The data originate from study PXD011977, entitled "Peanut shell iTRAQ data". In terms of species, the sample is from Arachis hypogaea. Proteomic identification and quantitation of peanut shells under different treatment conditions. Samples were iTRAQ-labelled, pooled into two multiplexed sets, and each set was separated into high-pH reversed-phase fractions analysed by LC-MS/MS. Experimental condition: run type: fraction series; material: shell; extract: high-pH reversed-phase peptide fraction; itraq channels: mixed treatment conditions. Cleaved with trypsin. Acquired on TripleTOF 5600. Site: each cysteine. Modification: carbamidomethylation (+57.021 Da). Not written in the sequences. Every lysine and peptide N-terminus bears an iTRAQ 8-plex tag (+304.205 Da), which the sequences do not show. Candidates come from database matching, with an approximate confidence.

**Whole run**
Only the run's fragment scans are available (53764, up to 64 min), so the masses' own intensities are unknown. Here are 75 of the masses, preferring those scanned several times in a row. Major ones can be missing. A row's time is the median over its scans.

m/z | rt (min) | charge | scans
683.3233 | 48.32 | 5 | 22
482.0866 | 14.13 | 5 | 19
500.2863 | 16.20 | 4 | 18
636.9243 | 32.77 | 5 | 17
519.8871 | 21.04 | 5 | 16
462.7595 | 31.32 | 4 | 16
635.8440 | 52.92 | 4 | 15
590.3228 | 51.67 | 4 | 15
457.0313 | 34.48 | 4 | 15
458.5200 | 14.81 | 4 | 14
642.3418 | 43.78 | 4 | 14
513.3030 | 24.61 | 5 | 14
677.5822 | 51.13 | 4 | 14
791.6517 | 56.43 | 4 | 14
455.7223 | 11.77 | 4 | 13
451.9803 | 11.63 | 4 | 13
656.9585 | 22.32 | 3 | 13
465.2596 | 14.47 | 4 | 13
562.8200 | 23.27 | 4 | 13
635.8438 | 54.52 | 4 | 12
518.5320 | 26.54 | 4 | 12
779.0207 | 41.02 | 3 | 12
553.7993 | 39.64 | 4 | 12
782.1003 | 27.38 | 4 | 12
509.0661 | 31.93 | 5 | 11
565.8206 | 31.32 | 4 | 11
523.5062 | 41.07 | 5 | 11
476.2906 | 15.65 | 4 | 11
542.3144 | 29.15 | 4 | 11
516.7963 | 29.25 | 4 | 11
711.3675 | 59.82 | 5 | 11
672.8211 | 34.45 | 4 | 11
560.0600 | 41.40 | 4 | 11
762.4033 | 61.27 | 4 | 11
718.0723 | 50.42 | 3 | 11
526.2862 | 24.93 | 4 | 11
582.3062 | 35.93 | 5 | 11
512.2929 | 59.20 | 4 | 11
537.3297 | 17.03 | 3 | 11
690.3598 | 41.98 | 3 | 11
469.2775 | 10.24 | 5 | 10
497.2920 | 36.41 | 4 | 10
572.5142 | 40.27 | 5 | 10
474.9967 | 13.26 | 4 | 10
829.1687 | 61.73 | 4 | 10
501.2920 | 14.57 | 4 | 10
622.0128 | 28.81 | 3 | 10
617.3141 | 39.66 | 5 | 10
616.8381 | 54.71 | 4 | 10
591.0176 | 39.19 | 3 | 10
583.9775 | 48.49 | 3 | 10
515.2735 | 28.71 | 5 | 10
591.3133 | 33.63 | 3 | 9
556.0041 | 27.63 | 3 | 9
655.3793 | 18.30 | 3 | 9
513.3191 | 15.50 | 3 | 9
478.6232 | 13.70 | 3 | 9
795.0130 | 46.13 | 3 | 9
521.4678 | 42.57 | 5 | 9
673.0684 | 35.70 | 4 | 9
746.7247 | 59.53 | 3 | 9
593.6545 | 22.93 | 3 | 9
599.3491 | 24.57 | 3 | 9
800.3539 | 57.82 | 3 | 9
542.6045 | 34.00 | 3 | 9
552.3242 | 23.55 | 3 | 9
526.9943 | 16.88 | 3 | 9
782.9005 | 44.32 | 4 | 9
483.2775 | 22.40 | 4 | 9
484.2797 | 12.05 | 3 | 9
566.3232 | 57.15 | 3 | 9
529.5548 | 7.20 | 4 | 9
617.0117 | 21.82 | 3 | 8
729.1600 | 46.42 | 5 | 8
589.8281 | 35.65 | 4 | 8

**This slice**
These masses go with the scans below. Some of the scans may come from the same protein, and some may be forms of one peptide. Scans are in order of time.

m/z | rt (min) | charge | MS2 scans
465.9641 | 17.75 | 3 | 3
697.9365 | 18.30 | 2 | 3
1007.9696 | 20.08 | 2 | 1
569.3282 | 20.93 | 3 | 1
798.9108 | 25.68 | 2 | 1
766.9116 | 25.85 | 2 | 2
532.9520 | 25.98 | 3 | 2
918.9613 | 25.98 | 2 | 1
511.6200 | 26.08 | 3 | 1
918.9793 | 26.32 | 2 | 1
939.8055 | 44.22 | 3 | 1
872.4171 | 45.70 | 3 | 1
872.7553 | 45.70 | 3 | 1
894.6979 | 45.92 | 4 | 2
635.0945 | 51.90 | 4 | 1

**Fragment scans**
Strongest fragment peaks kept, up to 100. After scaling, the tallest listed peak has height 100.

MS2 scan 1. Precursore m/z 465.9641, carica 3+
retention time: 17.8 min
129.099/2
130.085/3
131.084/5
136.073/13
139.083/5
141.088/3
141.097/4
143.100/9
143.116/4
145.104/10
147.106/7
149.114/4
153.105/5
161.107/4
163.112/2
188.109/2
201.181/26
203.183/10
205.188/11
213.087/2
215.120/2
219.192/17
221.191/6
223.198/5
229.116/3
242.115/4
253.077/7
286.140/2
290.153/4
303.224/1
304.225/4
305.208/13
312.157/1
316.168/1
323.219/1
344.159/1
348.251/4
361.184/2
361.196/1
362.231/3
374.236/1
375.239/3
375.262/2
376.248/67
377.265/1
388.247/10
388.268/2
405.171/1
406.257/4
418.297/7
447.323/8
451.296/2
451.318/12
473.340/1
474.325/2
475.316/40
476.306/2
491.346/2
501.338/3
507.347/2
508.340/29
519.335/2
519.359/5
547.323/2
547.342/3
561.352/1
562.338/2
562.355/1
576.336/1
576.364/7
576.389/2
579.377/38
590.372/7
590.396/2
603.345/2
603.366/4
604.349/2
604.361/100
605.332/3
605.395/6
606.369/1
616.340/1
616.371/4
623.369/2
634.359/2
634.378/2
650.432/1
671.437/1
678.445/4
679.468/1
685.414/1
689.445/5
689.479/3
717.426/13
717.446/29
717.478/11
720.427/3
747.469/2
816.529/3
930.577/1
Annotation:
- y1, 451.318
- y2, 508.340
- y3, 579.377
- y4, 678.445
- b1, 376.248
- b2, 475.316
- b3, 604.361
- b4, 717.446
- y3-NH3, 562.355
- a1, 348.251
- a2, 447.323
- a3, 576.364
- internal VE, 229.116
Plausible peptides: {"AVELVAGK at M+1": "95%"}
From: DUF642 domain-containing protein (Ahy_A06g030368, A0A445CVZ8)

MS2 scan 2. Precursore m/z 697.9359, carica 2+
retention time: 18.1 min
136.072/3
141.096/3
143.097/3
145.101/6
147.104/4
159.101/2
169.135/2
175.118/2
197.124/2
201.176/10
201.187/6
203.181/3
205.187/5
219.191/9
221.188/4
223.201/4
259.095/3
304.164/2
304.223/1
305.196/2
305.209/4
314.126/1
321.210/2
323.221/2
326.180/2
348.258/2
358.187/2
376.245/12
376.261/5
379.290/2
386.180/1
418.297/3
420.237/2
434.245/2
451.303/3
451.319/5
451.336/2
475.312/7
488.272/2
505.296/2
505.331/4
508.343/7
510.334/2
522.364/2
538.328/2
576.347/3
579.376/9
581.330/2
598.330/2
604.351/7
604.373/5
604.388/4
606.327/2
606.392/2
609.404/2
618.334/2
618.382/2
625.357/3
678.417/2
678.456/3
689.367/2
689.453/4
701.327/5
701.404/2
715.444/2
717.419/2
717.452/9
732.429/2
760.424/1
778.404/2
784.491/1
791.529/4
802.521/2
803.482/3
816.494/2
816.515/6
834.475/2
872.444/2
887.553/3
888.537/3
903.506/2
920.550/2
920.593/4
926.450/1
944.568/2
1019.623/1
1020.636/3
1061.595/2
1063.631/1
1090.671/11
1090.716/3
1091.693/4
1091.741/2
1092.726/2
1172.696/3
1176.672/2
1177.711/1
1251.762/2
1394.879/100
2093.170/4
Annotation:
- y1, 451.319
- y2, 508.343
- y3, 579.376
- y4, 678.456
- y5, 791.529
- y7, 1019.623
- y7^2, 510.334
- b1, 376.245
- b2, 475.312
- b3, 604.351
- b4, 717.452
- b5, 816.515
- b6, 887.553
- b7, 944.568
- a1, 348.258
- a4, 689.453
- prec, 1394.879
Plausible peptides: {"AVELVAGK": "99%"}
From: DUF642 domain-containing protein (Ahy_A06g030368, A0A445CVZ8)

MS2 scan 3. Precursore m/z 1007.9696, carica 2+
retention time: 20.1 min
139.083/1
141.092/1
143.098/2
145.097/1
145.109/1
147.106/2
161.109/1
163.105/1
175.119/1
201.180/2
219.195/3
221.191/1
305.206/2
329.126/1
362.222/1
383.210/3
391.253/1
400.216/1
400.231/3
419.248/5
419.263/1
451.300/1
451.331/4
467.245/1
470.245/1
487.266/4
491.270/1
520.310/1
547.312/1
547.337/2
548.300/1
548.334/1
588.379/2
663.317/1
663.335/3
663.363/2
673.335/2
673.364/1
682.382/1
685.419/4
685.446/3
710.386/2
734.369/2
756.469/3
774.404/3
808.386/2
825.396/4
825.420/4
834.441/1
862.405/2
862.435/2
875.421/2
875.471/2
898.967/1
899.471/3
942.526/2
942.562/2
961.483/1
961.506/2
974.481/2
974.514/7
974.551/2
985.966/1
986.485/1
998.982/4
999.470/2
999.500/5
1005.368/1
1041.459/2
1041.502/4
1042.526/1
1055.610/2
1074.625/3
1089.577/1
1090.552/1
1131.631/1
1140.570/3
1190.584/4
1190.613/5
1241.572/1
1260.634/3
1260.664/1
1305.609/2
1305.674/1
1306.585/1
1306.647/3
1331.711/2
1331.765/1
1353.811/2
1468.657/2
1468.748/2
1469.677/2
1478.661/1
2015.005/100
Annotation:
- y1, 175.119
- y4, 400.231
- y5, 487.266
- y6, 673.335
- y7, 774.404
- y8, 875.421
- y9, 974.514
- y11, 1190.584
- y12, 1305.609
- y13, 1468.657
- b1, 419.248
- b2, 547.312
- b3, 710.386
- b4, 825.396
- b6, 1041.459
- b7, 1140.570
- b8, 1241.572
- y4-NH3, 383.210
- b4-NH3, 808.386
- a1, 391.253
- a3, 682.382
- prec-H2O^2, 998.982
- prec-NH3^2, 999.470
Plausible peptides: {"NQYDTDVTTWSPAGR": "99%"}
From: ornithine carbamoyltransferase (Ahy_B06g086135, A0A444YWV9)
Likely also present: GWDAQVLGEAPHK [z=2] - y2 588.379, b3 663.335, y4 756.469, b5 862.435, y6 942.526, b6 961.506, y7 1055.610

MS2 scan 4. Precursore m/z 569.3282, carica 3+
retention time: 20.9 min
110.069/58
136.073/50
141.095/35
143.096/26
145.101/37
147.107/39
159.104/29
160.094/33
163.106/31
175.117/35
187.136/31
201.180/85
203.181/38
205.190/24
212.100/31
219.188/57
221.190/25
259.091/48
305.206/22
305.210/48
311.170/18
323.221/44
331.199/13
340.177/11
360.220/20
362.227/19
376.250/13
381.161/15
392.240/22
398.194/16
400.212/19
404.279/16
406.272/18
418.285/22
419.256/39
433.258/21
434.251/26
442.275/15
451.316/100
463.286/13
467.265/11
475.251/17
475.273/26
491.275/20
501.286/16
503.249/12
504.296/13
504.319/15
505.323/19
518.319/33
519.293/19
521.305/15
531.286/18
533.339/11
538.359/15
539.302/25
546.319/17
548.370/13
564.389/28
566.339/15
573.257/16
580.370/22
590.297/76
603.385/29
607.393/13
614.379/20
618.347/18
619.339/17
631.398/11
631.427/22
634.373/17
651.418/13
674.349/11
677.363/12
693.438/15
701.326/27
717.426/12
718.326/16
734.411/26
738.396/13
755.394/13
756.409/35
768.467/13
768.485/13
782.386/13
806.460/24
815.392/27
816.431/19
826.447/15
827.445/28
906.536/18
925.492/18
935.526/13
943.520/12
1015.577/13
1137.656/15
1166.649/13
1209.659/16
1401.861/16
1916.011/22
Annotation: nothing assigned
Plausible peptides: unknown

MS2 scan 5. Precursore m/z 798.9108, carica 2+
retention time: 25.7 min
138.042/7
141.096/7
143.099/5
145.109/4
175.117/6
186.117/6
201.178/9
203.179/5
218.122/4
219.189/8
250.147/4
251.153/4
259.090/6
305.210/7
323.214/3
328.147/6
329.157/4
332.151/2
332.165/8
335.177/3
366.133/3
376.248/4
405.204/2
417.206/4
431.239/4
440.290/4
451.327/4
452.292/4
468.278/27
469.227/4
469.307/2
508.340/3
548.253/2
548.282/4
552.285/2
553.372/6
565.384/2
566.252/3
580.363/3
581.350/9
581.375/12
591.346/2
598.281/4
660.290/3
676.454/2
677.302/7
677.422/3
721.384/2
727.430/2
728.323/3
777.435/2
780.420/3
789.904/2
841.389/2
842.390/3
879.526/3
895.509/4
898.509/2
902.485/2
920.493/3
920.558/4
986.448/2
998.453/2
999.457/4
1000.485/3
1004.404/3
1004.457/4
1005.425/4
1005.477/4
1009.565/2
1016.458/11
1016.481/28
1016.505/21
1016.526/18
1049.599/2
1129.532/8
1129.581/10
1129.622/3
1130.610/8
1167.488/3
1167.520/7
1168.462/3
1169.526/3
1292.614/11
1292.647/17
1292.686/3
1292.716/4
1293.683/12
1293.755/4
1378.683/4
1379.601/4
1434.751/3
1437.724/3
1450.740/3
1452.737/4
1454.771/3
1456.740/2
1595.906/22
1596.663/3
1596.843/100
Annotation:
- y1, 175.117
- y4, 548.253
- y5, 677.302
- y8, 1016.481
- y9, 1129.581
- b1, 468.278
- b2, 581.350
- b6, 1049.599
- y5-NH3, 660.290
- y8-H2O, 998.453
- y8-NH3, 999.457
- a2, 553.372
- prec-H2O^2, 789.904
- prec, 1596.843
- intact tag, 305.210
Plausible peptides: {"YIPLEEMQNR": "95%"}
From: methionine--tRNA ligase (Ahy_A03g016141, A0A445E2D4)

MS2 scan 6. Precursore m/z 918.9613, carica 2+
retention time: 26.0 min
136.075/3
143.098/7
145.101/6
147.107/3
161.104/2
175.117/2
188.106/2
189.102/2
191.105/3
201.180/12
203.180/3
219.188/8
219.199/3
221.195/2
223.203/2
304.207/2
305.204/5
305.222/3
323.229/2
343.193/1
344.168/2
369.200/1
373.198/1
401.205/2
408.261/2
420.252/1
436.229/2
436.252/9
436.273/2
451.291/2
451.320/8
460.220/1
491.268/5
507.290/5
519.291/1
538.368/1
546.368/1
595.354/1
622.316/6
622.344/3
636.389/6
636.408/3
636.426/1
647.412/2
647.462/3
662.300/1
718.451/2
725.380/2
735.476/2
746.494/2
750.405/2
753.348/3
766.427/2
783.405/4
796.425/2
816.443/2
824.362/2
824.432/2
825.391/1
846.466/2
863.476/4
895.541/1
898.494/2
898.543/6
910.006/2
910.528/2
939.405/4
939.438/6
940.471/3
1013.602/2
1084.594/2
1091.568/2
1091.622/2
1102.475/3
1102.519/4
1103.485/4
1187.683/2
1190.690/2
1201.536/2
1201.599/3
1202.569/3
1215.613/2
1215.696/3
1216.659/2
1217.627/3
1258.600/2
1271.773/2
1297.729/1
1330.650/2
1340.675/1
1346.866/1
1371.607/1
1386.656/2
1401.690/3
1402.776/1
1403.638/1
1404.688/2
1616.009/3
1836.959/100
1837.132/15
Annotation:
- y1, 451.320
- y3, 636.389
- y4, 735.476
- y5, 898.543
- y7, 1084.594
- y8, 1215.613
- y9, 1330.650
- y10, 1401.690
- b1, 436.252
- b2, 507.290
- b3, 622.316
- b4, 753.348
- b6, 939.438
- b7, 1102.475
- b8, 1201.536
- b9, 1258.600
- b10, 1386.656
- y4-NH3, 718.451
- a1, 408.261
- immonium Y, 136.075
Plausible peptides: {"MADMADYVGQK": "99%"}
From: Oleosin Ara h 14.0101 (Q9AXI1) (or a close relative)

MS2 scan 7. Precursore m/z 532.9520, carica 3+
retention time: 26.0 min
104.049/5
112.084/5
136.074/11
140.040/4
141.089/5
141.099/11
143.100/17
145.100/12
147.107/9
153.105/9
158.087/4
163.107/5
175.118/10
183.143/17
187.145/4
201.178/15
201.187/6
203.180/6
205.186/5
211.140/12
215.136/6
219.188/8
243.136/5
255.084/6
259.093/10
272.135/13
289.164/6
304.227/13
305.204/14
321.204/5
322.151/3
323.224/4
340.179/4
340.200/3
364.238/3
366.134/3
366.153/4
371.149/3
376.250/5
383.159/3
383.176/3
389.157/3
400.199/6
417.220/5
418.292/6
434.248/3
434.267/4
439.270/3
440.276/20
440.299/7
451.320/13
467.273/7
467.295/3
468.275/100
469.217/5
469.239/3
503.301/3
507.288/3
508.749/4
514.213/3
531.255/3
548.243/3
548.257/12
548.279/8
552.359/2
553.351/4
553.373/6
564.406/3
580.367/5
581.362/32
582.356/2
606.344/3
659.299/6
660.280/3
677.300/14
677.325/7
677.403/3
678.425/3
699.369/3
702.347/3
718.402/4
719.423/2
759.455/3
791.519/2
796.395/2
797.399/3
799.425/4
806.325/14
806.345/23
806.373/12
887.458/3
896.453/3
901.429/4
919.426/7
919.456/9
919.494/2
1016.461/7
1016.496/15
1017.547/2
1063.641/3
Same neutral mass as scan 5, at another charge and at about the same time. Shared peaks include scan 5's b1, b2, y1, y4, y5 and y8.
Annotation:
- y1, 175.118
- y2, 289.164
- y3, 417.220
- y4, 548.257
- y5, 677.300
- y6, 806.345
- y7, 919.426
- y8, 1016.496
- y8^2, 508.749
- b1, 468.275
- b2, 581.362
- b3, 678.425
- y2-NH3, 272.135
- y3-NH3, 400.199
- y5-H2O, 659.299
- y5-NH3, 660.280
- y7-H2O, 901.429
- a1, 440.276
- a2, 553.373
- internal EE, 259.093
- immonium Y, 136.074
Plausible peptides: {"YIPLEEMQNR": "99%"}
From: methionine--tRNA ligase (Ahy_A03g016141, A0A445E2D4)

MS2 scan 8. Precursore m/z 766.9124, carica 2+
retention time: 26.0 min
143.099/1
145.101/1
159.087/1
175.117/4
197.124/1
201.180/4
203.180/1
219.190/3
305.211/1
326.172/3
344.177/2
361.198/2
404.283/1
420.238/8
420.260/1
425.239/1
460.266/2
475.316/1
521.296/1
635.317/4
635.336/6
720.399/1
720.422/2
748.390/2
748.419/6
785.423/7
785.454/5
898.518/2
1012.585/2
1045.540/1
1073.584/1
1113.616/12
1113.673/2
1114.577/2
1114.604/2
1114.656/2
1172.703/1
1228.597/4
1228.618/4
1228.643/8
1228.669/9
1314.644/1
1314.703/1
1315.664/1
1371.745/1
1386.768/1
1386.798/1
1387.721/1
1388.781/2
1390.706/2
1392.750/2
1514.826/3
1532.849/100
Annotation:
- y1, 175.117
- y2, 361.198
- y3, 460.266
- y6, 785.423
- y7, 898.518
- y9, 1113.616
- b1, 420.238
- b2, 521.296
- b3, 635.336
- b4, 748.419
- b7, 1073.584
- y2-NH3, 344.177
- a4, 720.422
- prec, 1532.849
- internal PVE, 326.172
- internal PVEV, 425.239
Plausible peptides: {"DTNIPVEVWR": "99%"}
From: methionine--tRNA ligase (Ahy_A03g016141, A0A445E2D4)

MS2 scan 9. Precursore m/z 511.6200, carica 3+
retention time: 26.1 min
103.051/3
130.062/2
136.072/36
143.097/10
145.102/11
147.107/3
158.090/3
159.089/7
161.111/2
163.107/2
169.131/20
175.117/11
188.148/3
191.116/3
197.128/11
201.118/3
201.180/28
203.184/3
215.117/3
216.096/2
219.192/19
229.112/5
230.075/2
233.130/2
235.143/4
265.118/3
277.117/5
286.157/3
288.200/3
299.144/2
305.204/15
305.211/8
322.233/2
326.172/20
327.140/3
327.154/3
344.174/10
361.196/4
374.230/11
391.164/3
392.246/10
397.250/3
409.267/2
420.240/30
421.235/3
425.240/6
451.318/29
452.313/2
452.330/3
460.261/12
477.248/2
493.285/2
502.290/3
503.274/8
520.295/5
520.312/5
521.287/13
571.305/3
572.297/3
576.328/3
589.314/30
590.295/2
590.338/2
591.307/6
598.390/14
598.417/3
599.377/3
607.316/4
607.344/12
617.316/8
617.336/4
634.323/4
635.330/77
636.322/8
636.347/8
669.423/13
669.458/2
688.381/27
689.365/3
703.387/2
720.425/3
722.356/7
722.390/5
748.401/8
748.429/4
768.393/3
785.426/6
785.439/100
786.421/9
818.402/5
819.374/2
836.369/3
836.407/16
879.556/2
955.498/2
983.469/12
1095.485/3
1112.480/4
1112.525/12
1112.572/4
Same neutral mass as scan 8, at another charge and at about the same time. The peaks in common include that scan's b1, b2, b3, b4, y1, y2, y3 and y6.
Annotation:
- y1, 175.117
- y2, 361.196
- y3, 460.261
- y4, 589.314
- y5, 688.381
- y6, 785.426
- b1, 420.240
- b2, 521.287
- b3, 635.330
- b4, 748.401
- y1-NH3, 158.090
- y2-NH3, 344.174
- y4-H2O, 571.305
- y4-H2O^2, 286.157
- y6-NH3, 768.393
- b2-H2O, 503.274
- b3-H2O, 617.316
- a1, 392.246
- a2, 493.285
- a3, 607.344
- internal PVE, 326.172
- internal PVEV, 425.240
- immonium W, 159.089
- intact tag, 305.211
Plausible peptides: {"DTNIPVEVWR": "99%"}
From: methionine--tRNA ligase (Ahy_A03g016141, A0A445E2D4)

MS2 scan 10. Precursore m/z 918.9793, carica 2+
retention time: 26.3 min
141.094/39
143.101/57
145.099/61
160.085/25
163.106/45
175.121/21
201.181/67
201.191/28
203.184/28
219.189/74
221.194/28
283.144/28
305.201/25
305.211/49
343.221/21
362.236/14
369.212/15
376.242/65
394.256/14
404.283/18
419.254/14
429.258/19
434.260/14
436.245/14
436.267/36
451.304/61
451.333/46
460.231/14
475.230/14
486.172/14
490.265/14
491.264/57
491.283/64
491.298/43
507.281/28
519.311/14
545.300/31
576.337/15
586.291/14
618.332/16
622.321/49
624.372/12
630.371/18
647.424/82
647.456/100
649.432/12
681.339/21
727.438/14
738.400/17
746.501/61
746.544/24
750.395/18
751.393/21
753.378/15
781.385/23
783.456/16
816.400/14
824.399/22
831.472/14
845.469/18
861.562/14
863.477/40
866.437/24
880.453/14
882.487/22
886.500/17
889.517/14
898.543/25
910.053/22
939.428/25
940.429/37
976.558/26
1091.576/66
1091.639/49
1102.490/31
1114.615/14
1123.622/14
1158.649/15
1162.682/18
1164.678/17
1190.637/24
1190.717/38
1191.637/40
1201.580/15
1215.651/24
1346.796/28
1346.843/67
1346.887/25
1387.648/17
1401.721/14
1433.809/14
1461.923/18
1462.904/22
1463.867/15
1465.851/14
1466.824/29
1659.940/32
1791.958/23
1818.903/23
Same precursor as scan 6 and at about the same time. Shared peaks include that scan's b1, b2, b3, b6, b7, y5 and y10.
Annotation:
- y5, 898.543
- y8, 1215.651
- y10, 1401.721
- b1, 436.245
- b2, 507.281
- b3, 622.321
- b5, 824.399
- b6, 939.428
- b7, 1102.490
- b8, 1201.580
Plausible peptides: {"MADMADYVGQK": "90%"}
From: Oleosin Ara h 14.0101 (Q9AXI1) (or a close relative)

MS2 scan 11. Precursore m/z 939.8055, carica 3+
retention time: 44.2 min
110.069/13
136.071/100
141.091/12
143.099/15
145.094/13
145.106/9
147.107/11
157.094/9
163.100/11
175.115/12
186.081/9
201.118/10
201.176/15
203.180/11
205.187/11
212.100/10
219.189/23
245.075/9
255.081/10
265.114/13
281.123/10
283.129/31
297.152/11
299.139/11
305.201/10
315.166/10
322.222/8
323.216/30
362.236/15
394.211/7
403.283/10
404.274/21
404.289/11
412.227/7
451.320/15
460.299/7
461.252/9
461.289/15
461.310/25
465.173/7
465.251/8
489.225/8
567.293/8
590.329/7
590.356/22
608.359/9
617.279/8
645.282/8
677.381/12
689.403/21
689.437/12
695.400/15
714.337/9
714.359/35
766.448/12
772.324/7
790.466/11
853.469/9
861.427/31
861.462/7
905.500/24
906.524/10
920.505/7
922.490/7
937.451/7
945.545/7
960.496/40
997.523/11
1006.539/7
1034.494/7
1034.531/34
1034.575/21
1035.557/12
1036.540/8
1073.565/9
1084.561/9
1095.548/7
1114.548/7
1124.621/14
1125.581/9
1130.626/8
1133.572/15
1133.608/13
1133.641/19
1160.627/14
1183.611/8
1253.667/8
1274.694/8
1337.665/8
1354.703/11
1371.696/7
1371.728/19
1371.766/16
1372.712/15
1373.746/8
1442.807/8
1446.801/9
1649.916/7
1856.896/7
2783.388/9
Annotation:
- y6, 714.359
- y7, 861.427
- y8, 960.496
- y9, 1073.565
- y10, 1160.627
- y12, 1371.696
- y20^2, 1114.548
- b1, 362.236
- b2, 461.310
- b3, 590.356
- b4, 689.403
- b5, 790.466
- b6, 905.500
- b7, 1034.531
- b8, 1133.608
- b11, 1446.801
- y12-NH3, 1354.703
- a7, 1006.539
- internal PNS, 299.139
- internal NSI, 315.166
Plausible peptides: {"GVEVTDEVIEAPNSIVFPQAENR": "99%"}
From: ornithine carbamoyltransferase (Ahy_B06g086135, A0A444YWV9)

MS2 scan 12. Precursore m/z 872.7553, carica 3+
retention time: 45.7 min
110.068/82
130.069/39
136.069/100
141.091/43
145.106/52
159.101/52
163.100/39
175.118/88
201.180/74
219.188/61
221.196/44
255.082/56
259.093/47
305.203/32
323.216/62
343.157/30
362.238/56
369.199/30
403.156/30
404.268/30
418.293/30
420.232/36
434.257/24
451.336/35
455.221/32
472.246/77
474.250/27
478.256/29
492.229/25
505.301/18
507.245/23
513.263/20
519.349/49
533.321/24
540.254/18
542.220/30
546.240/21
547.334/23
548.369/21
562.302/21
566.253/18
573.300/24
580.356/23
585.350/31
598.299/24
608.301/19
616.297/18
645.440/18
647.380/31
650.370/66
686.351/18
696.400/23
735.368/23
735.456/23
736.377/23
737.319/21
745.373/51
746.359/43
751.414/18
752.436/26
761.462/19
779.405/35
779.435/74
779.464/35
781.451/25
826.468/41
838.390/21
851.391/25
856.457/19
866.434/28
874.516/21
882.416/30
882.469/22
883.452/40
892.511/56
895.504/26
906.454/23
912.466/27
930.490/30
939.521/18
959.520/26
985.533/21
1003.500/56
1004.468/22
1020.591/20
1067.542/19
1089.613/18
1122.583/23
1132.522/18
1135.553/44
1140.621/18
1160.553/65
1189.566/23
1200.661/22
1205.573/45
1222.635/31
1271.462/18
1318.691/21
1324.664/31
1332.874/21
Annotation:
- y1, 175.118
- y4, 472.246
- y5, 585.350
- y6, 745.373
- y7, 882.416
- y8^2, 507.245
- y9, 1160.553
- b2, 519.349
- b4, 779.435
- b5, 892.511
- b7, 1020.591
- y4-NH3, 455.221
- b5-H2O, 874.516
- b8-H2O, 1089.613
- prec-H2O^3, 866.434
Plausible peptides: {"TLMEIAGSNAYFMHCLPAER at M+1": "55%", "TLMEIAGSN[+0.9840]AYFMHCLPAER": "30%"}
Deamidation and a 13C precursor both add about 1 Da.
From: ornithine carbamoyltransferase (Ahy_B06g086135, A0A444YWV9)

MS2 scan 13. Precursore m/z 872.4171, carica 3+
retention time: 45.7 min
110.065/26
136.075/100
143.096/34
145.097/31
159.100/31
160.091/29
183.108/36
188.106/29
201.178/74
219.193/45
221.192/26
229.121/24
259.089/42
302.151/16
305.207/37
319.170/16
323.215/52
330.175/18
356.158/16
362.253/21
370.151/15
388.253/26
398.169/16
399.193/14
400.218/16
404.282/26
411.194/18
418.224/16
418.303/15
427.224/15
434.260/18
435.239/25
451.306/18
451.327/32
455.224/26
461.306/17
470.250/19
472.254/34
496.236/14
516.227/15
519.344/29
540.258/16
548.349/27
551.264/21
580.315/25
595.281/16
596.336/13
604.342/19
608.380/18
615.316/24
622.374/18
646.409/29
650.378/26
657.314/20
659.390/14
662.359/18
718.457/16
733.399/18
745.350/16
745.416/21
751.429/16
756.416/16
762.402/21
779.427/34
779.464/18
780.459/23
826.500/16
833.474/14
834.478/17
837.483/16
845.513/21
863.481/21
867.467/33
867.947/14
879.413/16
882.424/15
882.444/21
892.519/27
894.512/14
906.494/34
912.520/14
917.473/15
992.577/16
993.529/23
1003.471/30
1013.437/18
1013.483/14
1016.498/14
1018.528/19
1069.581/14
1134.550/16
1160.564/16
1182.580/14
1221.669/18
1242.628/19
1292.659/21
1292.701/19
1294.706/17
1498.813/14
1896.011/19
Annotation:
- y3^2, 188.106
- y4, 472.254
- y7, 882.424
- y8, 1013.483
- y9, 1160.564
- b2, 519.344
- b3, 650.378
- b4, 779.427
- b5, 892.519
- b9, 1221.669
- b10, 1292.701
- y4-NH3, 455.224
- immonium Y, 136.075
Plausible peptides: {"TLMEIAGSNAYFMHCLPAER": "99%"}
From: ornithine carbamoyltransferase (Ahy_B06g086135, A0A444YWV9)

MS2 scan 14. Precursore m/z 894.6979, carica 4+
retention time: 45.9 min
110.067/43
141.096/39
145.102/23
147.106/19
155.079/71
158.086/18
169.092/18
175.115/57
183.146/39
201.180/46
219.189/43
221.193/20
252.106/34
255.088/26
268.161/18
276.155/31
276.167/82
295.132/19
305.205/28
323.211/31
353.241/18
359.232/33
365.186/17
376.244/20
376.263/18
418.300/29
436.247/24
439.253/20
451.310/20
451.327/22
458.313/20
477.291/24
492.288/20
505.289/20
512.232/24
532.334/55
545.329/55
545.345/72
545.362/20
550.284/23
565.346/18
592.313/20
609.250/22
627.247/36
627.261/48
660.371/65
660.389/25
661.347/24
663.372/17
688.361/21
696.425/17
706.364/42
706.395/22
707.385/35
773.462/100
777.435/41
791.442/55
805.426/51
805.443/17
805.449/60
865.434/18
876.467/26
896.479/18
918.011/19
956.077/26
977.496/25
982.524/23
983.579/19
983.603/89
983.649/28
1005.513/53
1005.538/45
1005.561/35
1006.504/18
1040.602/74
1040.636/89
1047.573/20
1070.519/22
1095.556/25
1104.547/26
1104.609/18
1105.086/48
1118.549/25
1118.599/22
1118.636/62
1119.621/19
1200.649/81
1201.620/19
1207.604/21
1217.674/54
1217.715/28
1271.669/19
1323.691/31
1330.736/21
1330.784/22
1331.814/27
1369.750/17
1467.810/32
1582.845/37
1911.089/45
Annotation:
- y4, 458.313
- y5, 545.345
- y6, 660.371
- y7, 773.462
- y9, 983.579
- y9^2, 492.288
- y10, 1040.602
- y11, 1200.649
- y12, 1271.669
- b1, 376.244
- b2, 505.289
- b3, 592.313
- b4, 706.364
- b5, 805.443
- b6, 876.467
- b7, 1005.513
- b8, 1118.599
- b9, 1217.674
- b10, 1330.736
- b11, 1467.810
- b12^2, 791.442
- b15^2, 918.011
- b16^2, 982.524
- b18^2, 1104.547
- b4-H2O, 688.361
- b18-H2O^2, 1095.556
- a2, 477.291
- a5, 777.435
- internal PLID, 439.253
- internal PGVEE, 512.232
- internal PGVEED, 627.261
Plausible peptides: {"AESNVAELVIHNPGVEEDPACGPLIDSVALR": "99%"}
From: DUF642 domain-containing protein (Ahy_A06g030368, A0A445CVZ8)

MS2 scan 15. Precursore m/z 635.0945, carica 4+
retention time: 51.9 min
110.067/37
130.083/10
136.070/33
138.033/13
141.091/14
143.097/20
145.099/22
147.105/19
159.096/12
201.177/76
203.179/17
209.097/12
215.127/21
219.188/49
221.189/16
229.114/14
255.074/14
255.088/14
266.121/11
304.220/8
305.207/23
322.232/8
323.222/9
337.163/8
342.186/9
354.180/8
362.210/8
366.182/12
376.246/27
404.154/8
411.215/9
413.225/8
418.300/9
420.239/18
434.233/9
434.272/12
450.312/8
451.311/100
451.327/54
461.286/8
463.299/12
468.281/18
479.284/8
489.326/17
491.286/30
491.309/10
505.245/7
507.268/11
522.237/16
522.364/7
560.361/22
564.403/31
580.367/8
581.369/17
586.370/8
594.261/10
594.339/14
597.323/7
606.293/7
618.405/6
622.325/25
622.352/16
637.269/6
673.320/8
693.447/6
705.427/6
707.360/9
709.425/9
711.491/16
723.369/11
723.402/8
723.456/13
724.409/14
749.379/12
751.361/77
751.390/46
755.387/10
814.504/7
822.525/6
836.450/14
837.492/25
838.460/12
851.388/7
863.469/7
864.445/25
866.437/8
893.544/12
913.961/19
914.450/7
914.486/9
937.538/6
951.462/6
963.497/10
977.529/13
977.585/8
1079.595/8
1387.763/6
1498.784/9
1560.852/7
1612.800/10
Annotation:
- y1, 451.311
- y2, 564.403
- y11, 1560.852
- b1, 491.286
- b2, 622.325
- b3, 751.361
- b4, 864.445
- b5, 977.529
- b10, 1498.784
- b11, 1612.800
- b13^2, 913.961
- y3-H2O, 693.447
- a1, 463.299
- a2, 594.339
- a3, 723.369
- a4, 836.450
- intact tag, 305.207
Plausible peptides: {"WMEIIGQAHQNVDFLK": "99%"}
From: methionine--tRNA ligase (Ahy_A03g016141, A0A445E2D4)

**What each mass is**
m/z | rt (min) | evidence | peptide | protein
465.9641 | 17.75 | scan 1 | AVELVAGK at M+1 | DUF642 domain-containing protein (A0A445CVZ8)
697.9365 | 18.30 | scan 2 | AVELVAGK | DUF642 domain-containing protein (A0A445CVZ8)
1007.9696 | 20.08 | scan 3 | NQYDTDVTTWSPAGR | ornithine carbamoyltransferase (A0A444YWV9)
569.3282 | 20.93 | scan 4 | not assigned | -
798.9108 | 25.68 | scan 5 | YIPLEEMQNR | methionine--tRNA ligase (A0A445E2D4)
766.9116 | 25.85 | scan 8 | DTNIPVEVWR | methionine--tRNA ligase (A0A445E2D4)
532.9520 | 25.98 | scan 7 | YIPLEEMQNR | methionine--tRNA ligase (A0A445E2D4)
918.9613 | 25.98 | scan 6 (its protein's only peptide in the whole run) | MADMADYVGQK | Oleosin Ara h 14.0101 (Q9AXI1) (or a close relative) (rests on one peptide)
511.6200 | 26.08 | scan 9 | DTNIPVEVWR | methionine--tRNA ligase (A0A445E2D4)
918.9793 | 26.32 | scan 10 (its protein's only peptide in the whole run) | MADMADYVGQK | Oleosin Ara h 14.0101 (Q9AXI1) (or a close relative) (rests on one peptide)
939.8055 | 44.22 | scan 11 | GVEVTDEVIEAPNSIVFPQAENR | ornithine carbamoyltransferase (A0A444YWV9)
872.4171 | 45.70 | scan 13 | TLMEIAGSNAYFMHCLPAER | ornithine carbamoyltransferase (A0A444YWV9)
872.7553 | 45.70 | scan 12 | TLMEIAGSNAYFMHCLPAER at M+1 (uncertain) | ornithine carbamoyltransferase (A0A444YWV9)
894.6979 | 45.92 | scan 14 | AESNVAELVIHNPGVEEDPACGPLIDSVALR | DUF642 domain-containing protein (A0A445CVZ8)
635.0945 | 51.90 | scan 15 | WMEIIGQAHQNVDFLK | methionine--tRNA ligase (A0A445E2D4)

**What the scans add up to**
- Scans 1, 2 and 14: 2 peptides of DUF642 domain-containing protein (Ahy_A06g030368, A0A445CVZ8). These scans cover residues 152-182 and 254-261 of its 366 residues.
- Scans 3, 11, 12 and 13: 3 peptides of ornithine carbamoyltransferase (Ahy_B06g086135, A0A444YWV9). These scans cover residues 382-424 and 439-453 of its 714 residues.
- Scans 5, 7, 8, 9 and 15: 3 peptides of methionine--tRNA ligase (Ahy_A03g016141, A0A445E2D4). These scans cover residues 422-431, 792-801 and 1602-1617 of its 2009 residues.